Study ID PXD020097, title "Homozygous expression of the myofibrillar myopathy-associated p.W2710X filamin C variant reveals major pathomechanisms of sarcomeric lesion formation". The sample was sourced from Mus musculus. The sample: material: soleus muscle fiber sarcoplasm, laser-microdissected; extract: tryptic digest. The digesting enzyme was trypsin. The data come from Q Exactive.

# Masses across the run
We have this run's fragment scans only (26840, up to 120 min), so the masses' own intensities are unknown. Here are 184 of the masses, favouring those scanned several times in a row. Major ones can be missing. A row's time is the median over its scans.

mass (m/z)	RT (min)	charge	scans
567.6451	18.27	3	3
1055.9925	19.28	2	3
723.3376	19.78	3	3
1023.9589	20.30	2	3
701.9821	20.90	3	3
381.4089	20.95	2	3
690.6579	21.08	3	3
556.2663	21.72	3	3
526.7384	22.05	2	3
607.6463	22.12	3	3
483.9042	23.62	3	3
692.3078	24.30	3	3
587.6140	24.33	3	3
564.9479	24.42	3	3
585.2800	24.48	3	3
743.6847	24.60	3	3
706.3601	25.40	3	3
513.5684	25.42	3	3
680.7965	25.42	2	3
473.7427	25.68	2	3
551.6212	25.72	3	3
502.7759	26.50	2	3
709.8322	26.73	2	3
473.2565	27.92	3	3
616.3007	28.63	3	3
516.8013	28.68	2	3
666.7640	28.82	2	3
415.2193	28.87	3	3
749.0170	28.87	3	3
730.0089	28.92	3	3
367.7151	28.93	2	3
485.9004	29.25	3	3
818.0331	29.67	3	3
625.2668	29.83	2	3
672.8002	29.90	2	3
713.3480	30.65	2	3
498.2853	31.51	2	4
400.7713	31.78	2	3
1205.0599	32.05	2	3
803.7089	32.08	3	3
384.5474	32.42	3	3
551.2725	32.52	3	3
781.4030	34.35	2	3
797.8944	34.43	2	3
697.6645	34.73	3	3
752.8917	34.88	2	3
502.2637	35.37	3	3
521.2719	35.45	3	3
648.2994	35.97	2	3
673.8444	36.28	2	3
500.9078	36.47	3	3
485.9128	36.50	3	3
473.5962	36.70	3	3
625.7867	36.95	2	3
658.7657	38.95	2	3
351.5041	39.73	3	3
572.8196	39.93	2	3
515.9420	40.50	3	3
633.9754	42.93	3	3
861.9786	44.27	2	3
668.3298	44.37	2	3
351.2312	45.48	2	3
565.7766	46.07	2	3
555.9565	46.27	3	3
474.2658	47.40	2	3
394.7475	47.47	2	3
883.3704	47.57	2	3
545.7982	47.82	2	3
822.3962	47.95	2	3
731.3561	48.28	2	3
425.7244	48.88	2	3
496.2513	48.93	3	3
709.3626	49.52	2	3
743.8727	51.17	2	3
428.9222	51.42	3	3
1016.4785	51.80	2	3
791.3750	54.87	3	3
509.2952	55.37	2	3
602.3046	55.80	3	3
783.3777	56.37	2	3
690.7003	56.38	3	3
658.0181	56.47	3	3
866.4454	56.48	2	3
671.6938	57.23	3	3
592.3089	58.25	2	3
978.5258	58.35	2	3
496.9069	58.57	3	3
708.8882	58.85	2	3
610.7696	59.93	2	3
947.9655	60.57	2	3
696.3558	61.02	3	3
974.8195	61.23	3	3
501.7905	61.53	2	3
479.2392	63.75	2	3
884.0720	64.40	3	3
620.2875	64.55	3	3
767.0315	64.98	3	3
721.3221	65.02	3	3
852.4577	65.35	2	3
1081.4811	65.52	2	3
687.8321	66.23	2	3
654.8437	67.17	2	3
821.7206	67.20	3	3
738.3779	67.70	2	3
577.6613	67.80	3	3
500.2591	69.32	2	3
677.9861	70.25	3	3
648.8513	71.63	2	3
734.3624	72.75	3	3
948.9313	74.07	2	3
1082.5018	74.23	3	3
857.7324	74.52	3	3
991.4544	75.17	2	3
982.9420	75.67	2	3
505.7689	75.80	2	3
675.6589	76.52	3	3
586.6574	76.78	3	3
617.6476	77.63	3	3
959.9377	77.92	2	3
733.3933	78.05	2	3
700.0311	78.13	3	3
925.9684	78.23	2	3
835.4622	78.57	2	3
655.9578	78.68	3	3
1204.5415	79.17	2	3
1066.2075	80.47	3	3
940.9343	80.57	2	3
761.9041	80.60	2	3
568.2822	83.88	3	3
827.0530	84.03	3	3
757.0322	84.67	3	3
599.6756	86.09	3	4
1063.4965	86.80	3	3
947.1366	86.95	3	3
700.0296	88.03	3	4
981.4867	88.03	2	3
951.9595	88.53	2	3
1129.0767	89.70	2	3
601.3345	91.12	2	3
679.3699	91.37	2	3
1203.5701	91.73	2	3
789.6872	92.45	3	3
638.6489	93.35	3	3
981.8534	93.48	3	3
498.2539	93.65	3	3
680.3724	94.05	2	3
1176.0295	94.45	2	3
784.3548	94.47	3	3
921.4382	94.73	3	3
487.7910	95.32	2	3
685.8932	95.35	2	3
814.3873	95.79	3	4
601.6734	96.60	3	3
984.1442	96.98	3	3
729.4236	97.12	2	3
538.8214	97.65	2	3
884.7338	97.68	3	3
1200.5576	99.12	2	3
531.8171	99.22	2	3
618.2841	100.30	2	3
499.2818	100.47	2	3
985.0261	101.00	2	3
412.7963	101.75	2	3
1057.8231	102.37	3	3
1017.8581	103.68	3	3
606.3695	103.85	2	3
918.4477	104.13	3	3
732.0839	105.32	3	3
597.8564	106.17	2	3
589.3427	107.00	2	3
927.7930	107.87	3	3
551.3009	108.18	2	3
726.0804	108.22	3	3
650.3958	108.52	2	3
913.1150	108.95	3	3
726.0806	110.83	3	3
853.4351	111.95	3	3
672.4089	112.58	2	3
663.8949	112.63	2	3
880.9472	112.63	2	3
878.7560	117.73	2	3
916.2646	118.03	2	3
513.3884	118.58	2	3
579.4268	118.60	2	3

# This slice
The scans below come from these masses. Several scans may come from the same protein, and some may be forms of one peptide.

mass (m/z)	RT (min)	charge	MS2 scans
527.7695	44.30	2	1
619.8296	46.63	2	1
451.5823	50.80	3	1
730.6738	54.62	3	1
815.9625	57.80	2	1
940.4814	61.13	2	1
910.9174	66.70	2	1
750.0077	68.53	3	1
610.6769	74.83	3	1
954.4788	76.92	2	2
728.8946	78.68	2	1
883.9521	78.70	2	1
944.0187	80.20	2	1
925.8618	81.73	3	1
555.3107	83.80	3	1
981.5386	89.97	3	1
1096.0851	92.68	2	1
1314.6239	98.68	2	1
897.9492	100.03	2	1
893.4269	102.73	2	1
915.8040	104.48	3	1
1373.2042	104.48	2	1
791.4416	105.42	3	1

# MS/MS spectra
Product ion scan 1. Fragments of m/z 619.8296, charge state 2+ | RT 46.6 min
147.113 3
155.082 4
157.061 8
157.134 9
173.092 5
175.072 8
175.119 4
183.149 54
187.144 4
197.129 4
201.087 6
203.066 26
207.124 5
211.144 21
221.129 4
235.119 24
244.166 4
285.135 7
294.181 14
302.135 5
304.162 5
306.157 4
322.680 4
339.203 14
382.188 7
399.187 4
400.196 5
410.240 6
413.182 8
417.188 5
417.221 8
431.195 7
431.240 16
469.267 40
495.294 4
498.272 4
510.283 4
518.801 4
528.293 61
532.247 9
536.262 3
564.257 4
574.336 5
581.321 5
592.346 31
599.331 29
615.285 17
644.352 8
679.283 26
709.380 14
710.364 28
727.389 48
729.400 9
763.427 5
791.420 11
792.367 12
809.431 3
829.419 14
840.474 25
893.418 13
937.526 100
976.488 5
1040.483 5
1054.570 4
Ions assigned: y1 +K = 147.113, y2 +F = 294.181, y3 +H = 431.240, y4 +P = 528.293, y5 +A = 599.331, y6 +Q = 727.389, y7 +I = 840.474, y8 +P = 937.526, y8++ = 469.267, y9++ +V = 518.801, b2 +SD = 203.066, b3 +V = 302.135, b4 +P = 399.187, y6-NH3 = 710.364, y9-NH3++ = 510.283, a2 = 175.072, internal PI-CO = 183.149, internal VP = 197.129, internal PH-CO = 207.124, internal PI = 211.144, internal PH = 235.119, internal HF = 285.135, internal APH = 306.157, internal PIQ = 339.203, internal PHF = 382.188, internal PIQA = 410.240, internal PIQAPH = 644.352
First choice: SDVPIQAPHFK
ID confidence: 99%
Other contenders: none found
Probably mixed in: EAFTIM[+15.9949]DQNR (2+, m/z 620.79): y1 = 175.119, b2 = 201.087, y3 = 417.221, y4 = 532.247, y5 = 679.283, y6 = 792.367, y7 = 893.418, y8 = 1040.483

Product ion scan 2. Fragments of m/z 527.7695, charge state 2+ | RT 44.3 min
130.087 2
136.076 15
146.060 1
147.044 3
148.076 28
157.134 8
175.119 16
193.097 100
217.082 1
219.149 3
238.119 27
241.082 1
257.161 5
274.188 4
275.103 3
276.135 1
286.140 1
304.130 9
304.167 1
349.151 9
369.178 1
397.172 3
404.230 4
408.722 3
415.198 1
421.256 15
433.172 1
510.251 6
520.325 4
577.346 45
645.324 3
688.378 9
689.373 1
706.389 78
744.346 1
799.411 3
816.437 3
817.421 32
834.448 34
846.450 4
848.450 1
Ions assigned: y1 +R = 175.119, y2 +V = 274.188, y3 +F = 421.256, y4 +V = 520.325, y5 +G = 577.346, y6 +E = 706.389, y7 +Q = 834.448, b2 +[+57.0215]-YQ = 349.151, y2-NH3 = 257.161, y3-NH3 = 404.230, y6-H2O = 688.378, y7-H2O = 816.437, y7-NH3 = 817.421, y7-H2O++ = 408.722, a1 = 193.097, internal EGV = 286.140, internal GVF = 304.167, immonium Y = 136.076
First choice: [+57.0215]-YQEGVFVR
ID confidence: 85%
Other contenders: something else - 15%

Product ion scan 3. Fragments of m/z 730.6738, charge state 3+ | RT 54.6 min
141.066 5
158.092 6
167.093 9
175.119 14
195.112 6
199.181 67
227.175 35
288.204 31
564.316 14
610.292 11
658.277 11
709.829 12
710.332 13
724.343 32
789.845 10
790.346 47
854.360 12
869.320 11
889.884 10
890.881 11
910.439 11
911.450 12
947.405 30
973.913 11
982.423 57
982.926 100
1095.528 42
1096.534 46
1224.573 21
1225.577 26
Ions assigned: y1 +R = 175.119, y2 +I = 288.204, y4 +FE = 564.316, y5 +C[+57.0215] = 724.343, y7 +SV = 910.439, y9 +GQ = 1095.528, y10 +E = 1224.573, y11++ +H[+57.0215] = 709.829, y12++ +C[+57.0215] = 789.845, y13++ +E = 854.360, y14++ +A = 889.884, y16++ +AN = 982.423, b2 +LL = 227.175, y1-NH3 = 158.092, y16-NH3++ = 973.913, a2 = 199.181, y11++ isotope = 710.332, y7 isotope = 911.450, y16++ isotope = 982.926, y9 isotope = 1096.534, y10 isotope = 1225.577
First choice: LLANAEC[+57.0215]H[+57.0215]EGQSVC[+57.0215]FEIR
ID confidence: 90%
Other contenders: none found

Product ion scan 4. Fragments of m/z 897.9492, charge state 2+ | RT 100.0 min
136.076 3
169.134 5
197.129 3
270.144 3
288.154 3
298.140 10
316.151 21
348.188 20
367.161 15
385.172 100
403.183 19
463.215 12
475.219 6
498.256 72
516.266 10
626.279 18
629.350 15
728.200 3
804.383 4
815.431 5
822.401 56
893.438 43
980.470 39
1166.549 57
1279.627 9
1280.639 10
Ions assigned: y4 = 348.188, y5 +D = 463.215, y6 +Y = 626.279, y8 +PV = 822.401, y9 +A = 893.438, y10 +S = 980.470, y11 +W = 1166.549, y12 +I = 1279.627, b3 +[+27.9949]-STV = 316.151, b4 +S = 403.183, b5 +L = 516.266, b6 +I = 629.350, b7 +W = 815.431, y8-H2O = 804.383, b3-H2O = 298.140, b4-H2O = 385.172, b5-H2O = 498.256, a3 = 288.154, internal PV-CO = 169.134, internal PV = 197.129, internal PVYD = 475.219, immonium Y = 136.076, y12 isotope = 1280.639
First choice: [+27.9949]-STVSLIWSAPVYDGGSK
ID confidence: 80%
Other contenders: something else - 20%

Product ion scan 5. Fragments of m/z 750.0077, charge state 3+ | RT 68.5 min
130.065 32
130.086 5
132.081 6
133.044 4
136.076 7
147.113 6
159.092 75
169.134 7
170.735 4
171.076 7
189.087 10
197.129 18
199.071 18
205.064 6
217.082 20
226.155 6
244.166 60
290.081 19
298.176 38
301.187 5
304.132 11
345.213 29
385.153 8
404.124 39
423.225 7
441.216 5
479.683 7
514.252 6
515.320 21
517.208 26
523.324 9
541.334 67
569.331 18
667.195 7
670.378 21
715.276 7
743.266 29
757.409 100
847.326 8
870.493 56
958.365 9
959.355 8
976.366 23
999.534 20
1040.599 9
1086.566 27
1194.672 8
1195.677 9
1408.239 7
Ions assigned: y1 +K = 147.113, y2 +P = 244.166, y3 +T = 345.213, y5 +PV = 541.334, y6 +E = 670.378, y7 +S = 757.409, y8 +I = 870.493, y9 +E = 999.534, y10 +S = 1086.566, b2 +C[+57.0215]E = 290.081, b3 +N = 404.124, b4 +L = 517.208, b8 = 847.326, b9 +E = 976.366, y1-NH3 = 130.086, y2-H2O = 226.155, y5-H2O = 523.324, b7-NH3 = 743.266, b9-H2O = 958.365, a1 = 133.044, internal PV-CO = 169.134, internal ES-CO = 189.087, internal PV = 197.129, internal ES-H2O = 199.071, internal ES = 217.082, internal PVT = 298.176, immonium W = 159.092
First choice: C[+57.0215]ENLGGESEWSEISEPVTPK
ID confidence: 99%
Other contenders: none found

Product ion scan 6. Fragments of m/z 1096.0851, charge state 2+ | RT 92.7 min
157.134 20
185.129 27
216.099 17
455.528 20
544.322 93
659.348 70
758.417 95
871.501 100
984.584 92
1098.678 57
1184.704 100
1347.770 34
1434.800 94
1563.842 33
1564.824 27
Ions assigned: y4 = 544.322, y5 +D = 659.348, y6 +V = 758.417, y7 +I = 871.501, y8 +L = 984.584, y10 +SL = 1184.704, y11 +Y = 1347.770, y12 +S = 1434.800, y13 +E = 1563.842, b2 +AI = 185.129, a2 = 157.134, internal NT = 216.099
First choice: AIIDNTESYSLLIVDK[+27.9949]VNR
ID confidence: 90%
Other contenders: none found

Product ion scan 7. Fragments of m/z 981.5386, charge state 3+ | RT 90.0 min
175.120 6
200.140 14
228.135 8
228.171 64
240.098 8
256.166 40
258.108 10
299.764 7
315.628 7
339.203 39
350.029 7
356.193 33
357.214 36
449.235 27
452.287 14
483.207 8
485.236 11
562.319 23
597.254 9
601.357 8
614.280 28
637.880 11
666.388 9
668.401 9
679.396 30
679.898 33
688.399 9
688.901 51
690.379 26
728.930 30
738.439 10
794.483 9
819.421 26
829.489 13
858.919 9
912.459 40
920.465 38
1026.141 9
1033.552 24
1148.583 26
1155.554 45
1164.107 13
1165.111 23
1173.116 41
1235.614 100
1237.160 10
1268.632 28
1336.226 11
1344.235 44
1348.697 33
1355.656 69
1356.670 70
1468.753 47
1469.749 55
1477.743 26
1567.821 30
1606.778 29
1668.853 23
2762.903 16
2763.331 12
Ions assigned: y1 +R = 175.120, y7 = 912.459, y9 +NE = 1155.554, y10 +L = 1268.632, y11 +S = 1355.656, y12 +I = 1468.753, y13 +V = 1567.821, y14 +T = 1668.853, y20++ = 1173.116, y21++ +K = 1237.160, y23++ +TL = 1344.235, b2 +[+57.0215]-VV = 256.166, b3 +T = 357.214, b11++ = 637.880, b12++ +T = 688.399, b14++ +VI = 794.483, y20-H2O++ = 1164.107, b3-H2O = 339.203, b4-H2O = 452.287, b12-H2O++ = 679.396, b12-NH3++ = 679.898, b13-H2O++ = 728.930, b15-NH3++ = 829.489, a2 = 228.171, internal LN-CO = 200.140, internal LN = 228.135, internal EQ-H2O = 240.098, internal EQ = 258.108, y11 isotope = 1356.670, y12 isotope = 1469.749
First choice: [+57.0215]-VVTLKPTVLEHTVISLNEGEQYLFR
ID confidence: 65%
Other contenders: something else - 35%

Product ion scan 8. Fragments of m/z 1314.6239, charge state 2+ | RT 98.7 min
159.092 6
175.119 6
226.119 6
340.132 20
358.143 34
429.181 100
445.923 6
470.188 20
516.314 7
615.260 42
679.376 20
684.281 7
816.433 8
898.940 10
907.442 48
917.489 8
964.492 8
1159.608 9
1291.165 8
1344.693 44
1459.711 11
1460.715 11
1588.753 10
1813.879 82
Ions assigned: y1 +R = 175.119, y4 +IVE = 516.314, y5 +Y = 679.376, y6 +H = 816.433, y7 +T = 917.489, y9 +EI = 1159.608, y12 +GGA = 1344.693, y13 +D = 1459.711, y14 +E = 1588.753, y16 +PQ = 1813.879, y16++ = 907.442, b3 +C[+39.9949]TL = 358.143, b4 +A = 429.181, b5 +W = 615.260, y16-NH3++ = 898.940, b3-H2O = 340.132, b6-H2O = 684.281, internal PQ = 226.119, internal PQED = 470.188, immonium W = 159.092, y13 isotope = 1460.715
First choice: C[+39.9949]TLAWSLPQEDGGAEITHYIVER
ID confidence: 70%
Other contenders: something else - 30%

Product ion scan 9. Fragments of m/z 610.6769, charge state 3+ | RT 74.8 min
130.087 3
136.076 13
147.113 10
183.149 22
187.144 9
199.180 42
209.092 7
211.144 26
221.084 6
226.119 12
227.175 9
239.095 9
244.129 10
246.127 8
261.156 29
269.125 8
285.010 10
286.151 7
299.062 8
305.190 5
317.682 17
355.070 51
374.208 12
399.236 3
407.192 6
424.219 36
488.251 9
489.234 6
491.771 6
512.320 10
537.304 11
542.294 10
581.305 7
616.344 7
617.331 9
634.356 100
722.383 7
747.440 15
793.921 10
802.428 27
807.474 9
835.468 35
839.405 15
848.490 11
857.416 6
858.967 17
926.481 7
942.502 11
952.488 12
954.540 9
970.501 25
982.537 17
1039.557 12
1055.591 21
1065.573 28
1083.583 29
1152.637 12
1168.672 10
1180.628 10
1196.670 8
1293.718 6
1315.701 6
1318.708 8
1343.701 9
Ions assigned: y1 +K = 147.113, y2 +N = 261.156, y3 +Y = 424.219, y4 +L = 537.304, y5 +P = 634.356, y5++ = 317.682, y6 +L = 747.440, y7 +T = 848.490, y11 = 1318.708, y13++ +ER = 802.428, y14++ +L = 858.967, b2 +LL = 227.175, b4 +ER = 512.320, b5++ +P = 305.190, b7 +PE = 835.468, b8 +F = 982.537, b8++ = 491.771, b9 +T = 1083.583, b9++ = 542.294, b10 +L = 1196.670, b11 +P = 1293.718, y1-NH3 = 130.087, y2-NH3 = 244.129, y3-NH3 = 407.192, y5-NH3 = 617.331, y13-NH3++ = 793.921, b9-H2O = 1065.573, a2 = 199.180, a7 = 807.474, a8 = 954.540, a9 = 1055.591, a10 = 1168.672, internal LP-CO = 183.149, internal LP = 211.144, internal ER = 286.151, internal PLY = 374.208, internal LER = 399.236, internal PLYN = 488.251, immonium Y = 136.076
First choice: LLERPPEFTLPLYNK
ID confidence: 99%
Other contenders: none found

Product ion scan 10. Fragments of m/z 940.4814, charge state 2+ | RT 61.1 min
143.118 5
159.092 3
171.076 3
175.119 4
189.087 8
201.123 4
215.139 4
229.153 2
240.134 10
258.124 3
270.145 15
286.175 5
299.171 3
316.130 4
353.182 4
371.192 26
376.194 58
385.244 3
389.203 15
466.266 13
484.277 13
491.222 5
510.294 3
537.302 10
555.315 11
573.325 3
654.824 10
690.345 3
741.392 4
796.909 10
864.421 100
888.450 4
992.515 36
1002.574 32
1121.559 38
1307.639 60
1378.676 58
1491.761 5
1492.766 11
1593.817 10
Ions assigned: y1 +R = 175.119, y4 +GGS = 376.194, y5 +D = 491.222, y8 +PLY = 864.421, y9 +K = 992.515, y10 +E = 1121.559, y11 +W = 1307.639, y12 +A = 1378.676, y13 +L = 1491.761, y14++ +T = 796.909, b2 +ST = 189.087, b4 +VT = 389.203, b6 +LA = 573.325, b8 +WE = 888.450, b2-H2O = 171.076, b3-H2O = 270.145, b4-H2O = 371.192, b5-H2O = 484.277, b6-H2O = 555.315, b7-H2O = 741.392, internal TV = 201.123, internal TL = 215.139, internal AW = 258.124, internal TLA = 286.175, internal WE = 316.130, internal VTLA = 385.244, immonium W = 159.092
First choice: STVTLAWEKPLYDGGSR
ID confidence: 99%
Other contenders: none found

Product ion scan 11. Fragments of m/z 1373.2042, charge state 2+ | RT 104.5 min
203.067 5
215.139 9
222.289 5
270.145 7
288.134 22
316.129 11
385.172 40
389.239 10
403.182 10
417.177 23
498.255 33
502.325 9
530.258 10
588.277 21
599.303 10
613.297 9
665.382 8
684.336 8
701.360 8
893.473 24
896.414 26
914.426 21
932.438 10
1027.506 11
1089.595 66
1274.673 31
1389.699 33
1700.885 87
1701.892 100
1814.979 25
Ions assigned: y3 +IEK = 389.239, y4 +I = 502.325, y5 +Y = 665.382, y7 +NN = 893.473, y9 +PV = 1089.595, y12 +GGA = 1274.673, y13 +D = 1389.699, y16 +PTI = 1700.885, b2 +DS = 203.067, b4 +VT = 403.182, b8 = 932.438, b4-H2O = 385.172, b5-H2O = 498.255, b6-H2O = 599.303, b8-H2O = 914.426, b9-H2O = 1027.506, internal TI = 215.139, internal TW = 288.134, internal WE = 316.129, internal TWE = 417.177, internal ITWE = 530.258, internal PVNNY = 588.277, internal PVNNYI = 701.360, y16 isotope = 1701.892
First choice: DSVTITWEIPTIDGGAPVNNYIIEK
ID confidence: 90%
Other contenders: none found

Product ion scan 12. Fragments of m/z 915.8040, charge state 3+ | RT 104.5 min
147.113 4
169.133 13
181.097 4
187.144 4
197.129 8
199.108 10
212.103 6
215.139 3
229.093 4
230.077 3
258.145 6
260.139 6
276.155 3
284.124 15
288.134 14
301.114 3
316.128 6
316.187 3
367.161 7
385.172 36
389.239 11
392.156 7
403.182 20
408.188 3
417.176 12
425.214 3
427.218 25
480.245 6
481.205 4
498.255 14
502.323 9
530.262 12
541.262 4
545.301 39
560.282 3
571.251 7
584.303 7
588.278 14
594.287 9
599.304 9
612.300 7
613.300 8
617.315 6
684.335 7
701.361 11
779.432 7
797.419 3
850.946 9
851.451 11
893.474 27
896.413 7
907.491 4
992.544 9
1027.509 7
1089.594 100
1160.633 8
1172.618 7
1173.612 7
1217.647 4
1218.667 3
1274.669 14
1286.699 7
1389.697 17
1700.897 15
The same neutral mass as scan 11, in a different charge state and at about the same time. The peaks in common include scan 11's b4, y3, y4, y7, y9, y12, y13 and y16.
Ions assigned: y1 +K = 147.113, y2 +E = 276.155, y3 +I = 389.239, y4 +I = 502.323, y6 +NY = 779.432, y7 +N = 893.474, y8 +V = 992.544, y9 +P = 1089.594, y9++ = 545.301, y10 +A = 1160.633, y11 +G = 1217.647, y12 +G = 1274.669, y13 +D = 1389.697, y16 +PTI = 1700.897, y16++ = 850.946, y17++ +I = 907.491, b4 = 403.182, b6 +IT = 617.315, y2-H2O = 258.145, b3-H2O = 284.124, b4-H2O = 385.172, b5-H2O = 498.255, b6-H2O = 599.304, b9-H2O = 1027.509, internal PV-CO = 169.133, internal PT-H2O = 181.097, internal TI-CO = 187.144, internal PV = 197.129, internal PT = 199.108, internal TI = 215.139, internal NN = 229.093, internal DGG = 230.077, internal TW-CO = 260.139, internal TW = 288.134, internal DGGA = 301.114, internal WE = 316.128, internal TIT = 316.187, internal NNY = 392.156, internal TWE = 417.176, internal PVNN = 425.214, internal PTID = 427.218, internal ITWE = 530.262, internal PTIDGG = 541.262, internal PVNNY = 588.278, internal PVNNYI = 701.361, y16++ isotope = 851.451
First choice: DSVTITWEIPTIDGGAPVNNYIIEK
ID confidence: 99%
Other contenders: none found

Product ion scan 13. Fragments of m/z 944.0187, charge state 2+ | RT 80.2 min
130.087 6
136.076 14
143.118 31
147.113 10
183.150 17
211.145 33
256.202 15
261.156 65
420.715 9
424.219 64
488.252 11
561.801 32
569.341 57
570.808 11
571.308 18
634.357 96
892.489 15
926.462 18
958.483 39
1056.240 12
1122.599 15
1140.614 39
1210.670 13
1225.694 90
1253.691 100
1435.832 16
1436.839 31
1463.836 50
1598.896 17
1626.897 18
Relative to scan 9, the neutral mass is about 57.01 Da heavier. Recurring here: that scan's y1, y2, y3 and y5. Shifted by that mass, divided by the ion's charge: scan 9's b4 to 569.341, b7 to 892.489, b9 to 1140.614, b9++ to 570.808, b10 to 1253.691.
Ions assigned: y1 +K = 147.113, y2 +N = 261.156, y3 +Y = 424.219, y5 +PL = 634.357, b4 = 569.341, b7 +PPE = 892.489, b9 +FT = 1140.614, b9++ = 570.808, b10 +L = 1253.691, b12 +PL = 1463.836, b13 +Y = 1626.897, y1-NH3 = 130.087, b9-H2O = 1122.599, b9-H2O++ = 561.801, a1 = 143.118, a2 = 256.202, a10 = 1225.694, a12 = 1435.832, a13 = 1598.896, internal LP-CO = 183.150, internal LP = 211.145, internal PLYN = 488.252, immonium Y = 136.076
First choice: [+57.0215]-LLERPPEFTLPLYNK
ID confidence: 55%
Other contenders: LLE[+57.0215]RPPEFTLPLYNK - 10%; something else - 35%
Positional isomers that this scan does not fully resolve.

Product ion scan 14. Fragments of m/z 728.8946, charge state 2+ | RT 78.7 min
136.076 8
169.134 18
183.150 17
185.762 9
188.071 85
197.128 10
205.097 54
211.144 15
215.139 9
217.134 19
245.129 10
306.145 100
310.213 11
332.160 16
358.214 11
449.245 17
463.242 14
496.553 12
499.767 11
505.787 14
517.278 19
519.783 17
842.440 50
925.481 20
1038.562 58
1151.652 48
Ions assigned: y1 +W = 205.097, y2 +T = 306.145, b2 +IP = 211.144, b3 +F = 358.214, b8 = 842.440, b10 +PV = 1038.562, b10++ = 519.783, b11 +I = 1151.652, a2 = 183.150, internal PV-CO = 169.134, internal PV = 197.128, internal IT = 215.139, internal PF-CO = 217.134, internal PF = 245.129, internal PVI = 310.213, internal PFS = 332.160, internal PFSGK = 517.278
First choice: IPFSGKPDPVITW
ID confidence: 99%
Other contenders: none found

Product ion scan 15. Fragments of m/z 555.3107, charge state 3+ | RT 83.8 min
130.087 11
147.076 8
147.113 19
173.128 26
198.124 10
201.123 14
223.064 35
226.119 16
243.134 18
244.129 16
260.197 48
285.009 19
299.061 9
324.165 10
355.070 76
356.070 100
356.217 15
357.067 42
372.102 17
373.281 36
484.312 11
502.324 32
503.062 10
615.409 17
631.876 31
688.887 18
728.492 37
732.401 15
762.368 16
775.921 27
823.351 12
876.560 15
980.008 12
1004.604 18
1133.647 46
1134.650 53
Ions assigned: y1 +K = 147.113, y2 +L = 260.197, y3 +I = 373.281, y4 +E = 502.324, y5 +L = 615.409, y6 +I = 728.492, y8 +EF = 1004.604, y9 +E = 1133.647, y11++ +N[+0.9840]K = 688.887, y12++ +S = 732.401, y13++ +S = 775.921, b2 +LS = 201.123, y1-NH3 = 130.087, y4-H2O = 484.312, a2 = 173.128, internal LE = 243.134, internal N[+0.9840]K = 244.129, internal ILE = 356.217, y9 isotope = 1134.650
First choice: LSSN[+0.9840]KEEFILEILK
ID confidence: 95%
Other contenders: none found

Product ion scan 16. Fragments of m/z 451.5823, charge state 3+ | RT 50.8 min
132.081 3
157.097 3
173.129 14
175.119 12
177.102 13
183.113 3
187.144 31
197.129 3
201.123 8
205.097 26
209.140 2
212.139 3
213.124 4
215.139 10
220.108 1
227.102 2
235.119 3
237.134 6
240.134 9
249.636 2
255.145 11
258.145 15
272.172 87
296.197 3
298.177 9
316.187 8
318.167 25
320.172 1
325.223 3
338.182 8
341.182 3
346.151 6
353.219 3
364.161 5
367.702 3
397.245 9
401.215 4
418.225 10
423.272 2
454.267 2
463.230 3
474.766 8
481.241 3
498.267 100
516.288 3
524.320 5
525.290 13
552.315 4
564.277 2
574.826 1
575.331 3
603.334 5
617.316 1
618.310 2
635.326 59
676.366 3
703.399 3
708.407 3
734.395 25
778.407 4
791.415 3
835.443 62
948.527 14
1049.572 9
Ions assigned: y1 +R = 175.119, y2 +P = 272.172, y3 +E = 401.215, y4 +P = 498.267, y4++ = 249.636, y5 +H = 635.326, y5++ = 318.167, y6 +V = 734.395, y6++ = 367.702, y7 +T = 835.443, y7++ = 418.225, y8 +I = 948.527, y8++ = 474.766, y9 +T = 1049.572, y9++ = 525.290, y10++ +V = 574.826, y11++ +G = 603.334, b2 +FG = 205.097, y2-NH3 = 255.145, y4-NH3 = 481.241, y5-H2O = 617.316, y9-H2O++ = 516.288, a2 = 177.102, internal GV = 157.097, internal VT-CO = 173.129, internal VT-H2O = 183.113, internal TI-CO = 187.144, internal TI-H2O = 197.129, internal VT = 201.123, internal VH-CO = 209.140, internal TI = 215.139, internal PE = 227.102, internal HP = 235.119, internal VH = 237.134, internal GVT-H2O = 240.134, internal GVT = 258.145, internal TIT-H2O = 298.177, internal TIT = 316.187, internal TVH-H2O = 320.172, internal TVH = 338.182, internal HPE-H2O = 346.151, internal HPE = 364.161, internal VHPE = 463.230
First choice: FGVTITVHPEPR
ID confidence: 99%
Other contenders: none found

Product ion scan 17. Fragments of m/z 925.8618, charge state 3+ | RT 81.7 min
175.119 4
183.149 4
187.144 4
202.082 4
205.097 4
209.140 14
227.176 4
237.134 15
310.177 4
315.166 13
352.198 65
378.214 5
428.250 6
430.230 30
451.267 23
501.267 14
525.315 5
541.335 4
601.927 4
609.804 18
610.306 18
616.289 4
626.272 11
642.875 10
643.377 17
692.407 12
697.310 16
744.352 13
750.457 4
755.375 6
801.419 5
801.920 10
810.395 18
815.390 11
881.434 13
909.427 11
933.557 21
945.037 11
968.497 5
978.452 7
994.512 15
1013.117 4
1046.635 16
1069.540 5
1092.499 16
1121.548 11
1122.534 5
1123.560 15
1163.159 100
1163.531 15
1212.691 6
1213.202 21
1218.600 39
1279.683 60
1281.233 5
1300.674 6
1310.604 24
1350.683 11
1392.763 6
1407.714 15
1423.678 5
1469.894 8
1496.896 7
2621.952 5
Ions assigned: y1 +W = 205.097, y7 = 755.375, y9 +GR = 968.497, y10 +T = 1069.540, y12 +PI = 1279.683, y13 +I = 1392.763, y22++ = 1163.159, y23++ +V = 1212.691, y24++ +H = 1281.233, b3 +TIH = 352.198, b4 +V = 451.267, b12++ = 642.875, b13++ +V = 692.407, b14 +I = 1496.896, a2 = 187.144, internal PITGR = 525.315
First choice: TIHVPAGRPIELVIPITGRPPPTASW
ID confidence: 90%
Other contenders: none found

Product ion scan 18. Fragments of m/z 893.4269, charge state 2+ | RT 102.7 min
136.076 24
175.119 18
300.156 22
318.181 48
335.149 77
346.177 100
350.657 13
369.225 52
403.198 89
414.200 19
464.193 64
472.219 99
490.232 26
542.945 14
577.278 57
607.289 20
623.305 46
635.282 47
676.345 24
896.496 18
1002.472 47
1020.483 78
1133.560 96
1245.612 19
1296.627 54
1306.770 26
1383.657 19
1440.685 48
Ions assigned: y1 +R = 175.119, y2 +C[+57.0215] = 335.149, y3 +E = 464.193, y4 +I = 577.278, y5 +V = 676.345, y8 +QSE = 1020.483, y9 +L = 1133.560, y10 +Y = 1296.627, y11 +S = 1383.657, y12 +G = 1440.685, b3 +[+27.9949]-FGI = 346.177, b4 +G = 403.198, b5 +S = 490.232, y8-H2O = 1002.472, b5-H2O = 472.219, b6-H2O = 635.282, a3 = 318.181, immonium Y = 136.076
First choice: [+27.9949]-FGIGSYLQSEVIEC[+57.0215]R
ID confidence: 90%
Other contenders: none found

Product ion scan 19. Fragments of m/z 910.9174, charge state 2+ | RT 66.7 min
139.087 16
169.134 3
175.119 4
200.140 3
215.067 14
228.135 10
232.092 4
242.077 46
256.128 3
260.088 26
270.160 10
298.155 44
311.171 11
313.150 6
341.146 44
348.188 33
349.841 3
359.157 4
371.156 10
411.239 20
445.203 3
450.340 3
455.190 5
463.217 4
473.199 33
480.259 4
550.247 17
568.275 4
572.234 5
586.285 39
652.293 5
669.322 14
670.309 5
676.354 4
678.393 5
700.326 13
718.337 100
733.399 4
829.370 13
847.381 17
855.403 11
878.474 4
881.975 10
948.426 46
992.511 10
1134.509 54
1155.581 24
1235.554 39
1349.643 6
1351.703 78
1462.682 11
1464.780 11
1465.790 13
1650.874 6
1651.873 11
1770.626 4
Ions assigned: y4 = 348.188, y5 +D = 463.217, y6 +S = 550.247, y8 +PA = 718.337, y9 +E = 847.381, y10 +T = 948.426, y11 +W = 1134.509, y12 +T = 1235.554, y14 +NL = 1462.682, b2 +[+57.0215]-DS = 260.088, b3 +V = 359.157, b4 +N = 473.199, b5 +L = 586.285, y5-H2O = 445.203, y8-H2O = 700.326, y9-H2O = 829.370, b2-H2O = 242.077, b3-H2O = 341.146, b4-H2O = 455.190, b5-H2O = 568.275, b6-H2O = 669.322, b6-NH3 = 670.309, b7-H2O = 855.403, a2 = 232.092, internal NL-CO = 200.140, internal NL = 228.135, internal PAS = 256.128, internal PASD = 371.156
First choice: [+57.0215]-DSVNLTWTEPASDGGSK
ID confidence: 65%
Other contenders: D[+57.0215]SVNLTWTEPASDGGSK - 5%; something else - 30%
Positional isomers that this scan does not fully resolve.

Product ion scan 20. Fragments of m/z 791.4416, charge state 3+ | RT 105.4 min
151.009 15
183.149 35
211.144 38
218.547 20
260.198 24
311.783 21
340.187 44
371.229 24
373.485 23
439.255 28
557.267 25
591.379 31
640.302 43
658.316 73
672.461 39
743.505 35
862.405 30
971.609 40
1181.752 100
Ions assigned: y2 +IK = 260.198, y6 = 672.461, y7 +A = 743.505, y9 +EV = 971.609, y11 +PL = 1181.752, y11++ = 591.379, b5 = 557.267, b6 +T = 658.316, b8 +FG = 862.405, b6-H2O = 640.302, internal PL-CO = 183.149, internal PL = 211.144, internal EPL = 340.187, internal VASI = 371.229, internal PLEV = 439.255
First choice: [+57.0215]-VSAQNTFGISEPLEVASIVIIK
ID confidence: 35%
Other contenders: something else - 65%

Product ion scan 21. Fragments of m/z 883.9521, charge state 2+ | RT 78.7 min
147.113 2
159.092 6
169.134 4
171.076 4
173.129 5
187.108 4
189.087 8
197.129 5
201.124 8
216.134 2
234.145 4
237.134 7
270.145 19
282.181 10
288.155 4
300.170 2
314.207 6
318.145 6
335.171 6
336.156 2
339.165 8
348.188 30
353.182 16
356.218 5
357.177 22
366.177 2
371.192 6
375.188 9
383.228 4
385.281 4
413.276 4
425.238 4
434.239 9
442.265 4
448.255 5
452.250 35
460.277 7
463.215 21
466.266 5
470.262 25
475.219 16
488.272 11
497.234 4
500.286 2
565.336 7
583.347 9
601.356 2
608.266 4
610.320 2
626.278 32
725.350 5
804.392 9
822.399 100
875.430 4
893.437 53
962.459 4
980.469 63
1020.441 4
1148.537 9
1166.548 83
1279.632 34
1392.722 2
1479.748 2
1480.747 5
Ions assigned: y1 +K = 147.113, y2 +S = 234.145, y4 +GG = 348.188, y5 +D = 463.215, y6 +Y = 626.278, y7 +V = 725.350, y8 +P = 822.399, y9 +A = 893.437, y10 +S = 980.469, y11 +W = 1166.548, y12 +I = 1279.632, y13 +L = 1392.722, y14 +S = 1479.748, b2 +ST = 189.087, b3 +V = 288.155, b4 +S = 375.188, b5 +L = 488.272, b6 +I = 601.356, y2-H2O = 216.134, y6-H2O = 608.266, y8-H2O = 804.392, y10-H2O = 962.459, y11-H2O = 1148.537, b2-H2O = 171.076, b3-H2O = 270.145, b4-H2O = 357.177, b5-H2O = 470.262, b6-H2O = 583.347, a5 = 460.277, internal PV-CO = 169.134, internal TV-CO = 173.129, internal VS = 187.108, internal PV = 197.129, internal TV = 201.124, internal IW = 300.170, internal SLI = 314.207, internal VSLI = 413.276, internal PVYD = 475.219, internal SLIW = 500.286, immonium W = 159.092
First choice: STVSLIWSAPVYDGGSK
ID confidence: 99%
Other contenders: none found

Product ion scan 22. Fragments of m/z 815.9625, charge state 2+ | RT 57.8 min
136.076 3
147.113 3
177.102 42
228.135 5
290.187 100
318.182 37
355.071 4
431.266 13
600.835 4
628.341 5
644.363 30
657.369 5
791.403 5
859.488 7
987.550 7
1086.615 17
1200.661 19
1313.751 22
Ions assigned: y1 +K = 147.113, y6 = 644.363, y8 +SK = 859.488, y10 +VQ = 1086.615, y11 +N = 1200.661, y11++ = 600.835, y12 +L = 1313.751, y12++ = 657.369, b2 +[+57.0215]-FI = 318.182, b3 +L = 431.266, a1 = 177.102, a2 = 290.187, internal LN = 228.135
First choice: [+57.0215]-FILNVQSKPTAEVK
ID confidence: 35%
Other contenders: something else - 65%

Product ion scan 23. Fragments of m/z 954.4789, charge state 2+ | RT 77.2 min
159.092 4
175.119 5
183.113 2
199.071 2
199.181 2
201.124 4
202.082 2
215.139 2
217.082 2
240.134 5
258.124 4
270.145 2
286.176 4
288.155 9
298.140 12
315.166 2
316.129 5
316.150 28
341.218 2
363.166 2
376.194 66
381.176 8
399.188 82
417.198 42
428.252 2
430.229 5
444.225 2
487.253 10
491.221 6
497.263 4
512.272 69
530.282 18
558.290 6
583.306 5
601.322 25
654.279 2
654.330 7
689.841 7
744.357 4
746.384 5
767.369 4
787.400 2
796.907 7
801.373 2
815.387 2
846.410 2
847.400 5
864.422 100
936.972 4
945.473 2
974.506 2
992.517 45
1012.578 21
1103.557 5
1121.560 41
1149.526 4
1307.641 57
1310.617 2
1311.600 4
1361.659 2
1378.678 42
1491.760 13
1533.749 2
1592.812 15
Compared with scan 10, the neutral mass is about 27.99 Da heavier. Shared peaks include that scan's y5, y8, y9, y10, y11, y12, y13 and y14++. Moved by the same mass: that scan's b2 to 217.082, b4 to 417.198, b6 to 601.322.
Ions assigned: y1 +R = 175.119, y4 +GGS = 376.194, y5 +D = 491.221, y6 +Y = 654.279, y7 +L = 767.369, y8 +P = 864.422, y9 +K = 992.517, y10 +E = 1121.560, y11 +W = 1307.641, y12 +A = 1378.678, y12++ = 689.841, y13 +L = 1491.760, y13++ = 746.384, y14 +T = 1592.812, y14++ = 796.907, b2 +[+27.9949]-ST = 217.082, b3 +V = 316.150, b4 +T = 417.198, b5 +L = 530.282, b6 +A = 601.322, b7 +W = 787.400, y8-H2O = 846.410, y8-NH3 = 847.400, y9-H2O = 974.506, y10-H2O = 1103.557, y12-NH3 = 1361.659, b2-H2O = 199.071, b3-H2O = 298.140, b4-H2O = 399.188, b5-H2O = 512.272, b6-H2O = 583.306, b15-NH3++ = 815.387, a3 = 288.155, p-H2O++ = 945.473, internal TV-H2O = 183.113, internal TV = 201.124, internal GGS = 202.082, internal TL = 215.139, internal AW = 258.124, internal TLA = 286.176, internal WE = 316.129, internal WEK = 444.225, immonium W = 159.092
First choice: [+27.9949]-STVTLAWEKPLYDGGSR
ID confidence: 85%
Other contenders: something else - 15%

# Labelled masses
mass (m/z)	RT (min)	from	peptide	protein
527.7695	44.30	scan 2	[+57.0215]-YQEGVFVR	Ttn
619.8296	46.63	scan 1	SDVPIQAPHFK	Ttn
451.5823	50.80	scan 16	FGVTITVHPEPR	Ttn
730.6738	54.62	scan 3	LLANAEC[+57.0215]H[+57.0215]EGQSVC[+57.0215]FEIR	Ttn
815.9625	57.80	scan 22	[+57.0215]-FILNVQSKPTAEVK (only a guess)	Ttn, if the peptide is right
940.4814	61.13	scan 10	STVTLAWEKPLYDGGSR	Ttn
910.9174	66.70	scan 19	[+57.0215]-DSVNLTWTEPASDGGSK (uncertain)	Ttn, if the peptide is right
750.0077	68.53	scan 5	C[+57.0215]ENLGGESEWSEISEPVTPK	Ttn
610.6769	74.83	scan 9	LLERPPEFTLPLYNK	Ttn
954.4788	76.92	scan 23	[+27.9949]-STVTLAWEKPLYDGGSR	Ttn
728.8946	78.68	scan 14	IPFSGKPDPVITW	Ttn
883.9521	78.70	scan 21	STVSLIWSAPVYDGGSK	Ttn
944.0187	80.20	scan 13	[+57.0215]-LLERPPEFTLPLYNK (uncertain)	Ttn, if the peptide is right
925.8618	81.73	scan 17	TIHVPAGRPIELVIPITGRPPPTASW	Ttn
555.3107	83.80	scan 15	LSSN[+0.9840]KEEFILEILK	Ttn
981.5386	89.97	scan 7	[+57.0215]-VVTLKPTVLEHTVISLNEGEQYLFR (uncertain)	Ttn, if the peptide is right
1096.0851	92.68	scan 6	AIIDNTESYSLLIVDK[+27.9949]VNR	Ttn
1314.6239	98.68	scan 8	C[+39.9949]TLAWSLPQEDGGAEITHYIVER (uncertain)	Ttn, if the peptide is right
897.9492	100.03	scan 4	[+27.9949]-STVSLIWSAPVYDGGSK (uncertain)	Ttn, if the peptide is right
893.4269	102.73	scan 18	[+27.9949]-FGIGSYLQSEVIEC[+57.0215]R	Ttn
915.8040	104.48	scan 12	DSVTITWEIPTIDGGAPVNNYIIEK	Ttn
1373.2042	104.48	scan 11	DSVTITWEIPTIDGGAPVNNYIIEK	Ttn
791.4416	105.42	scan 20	[+57.0215]-VSAQNTFGISEPLEVASIVIIK (only a guess)	Ttn, if the peptide is right

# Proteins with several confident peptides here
- Scans 1, 2, 3, 5, 6, 9, 10, 11, 12, 14, 15, 16, 17, 18, 21 and 23: 14 peptides of Titin (Ttn, A2ASS6). These scans cover residues 30742-30758, 31280-31298, 31341-31365, 31438-31454, 31536-31561, 31701-31715, 31931-31938, 32690-32720, 32838-32850, 33473-33487, 33497-33508, 33588-33605 and 34689-34702 of its 35213 residues. Scans 4, 7, 8, 13, 19, 20 and 22 may belong here too.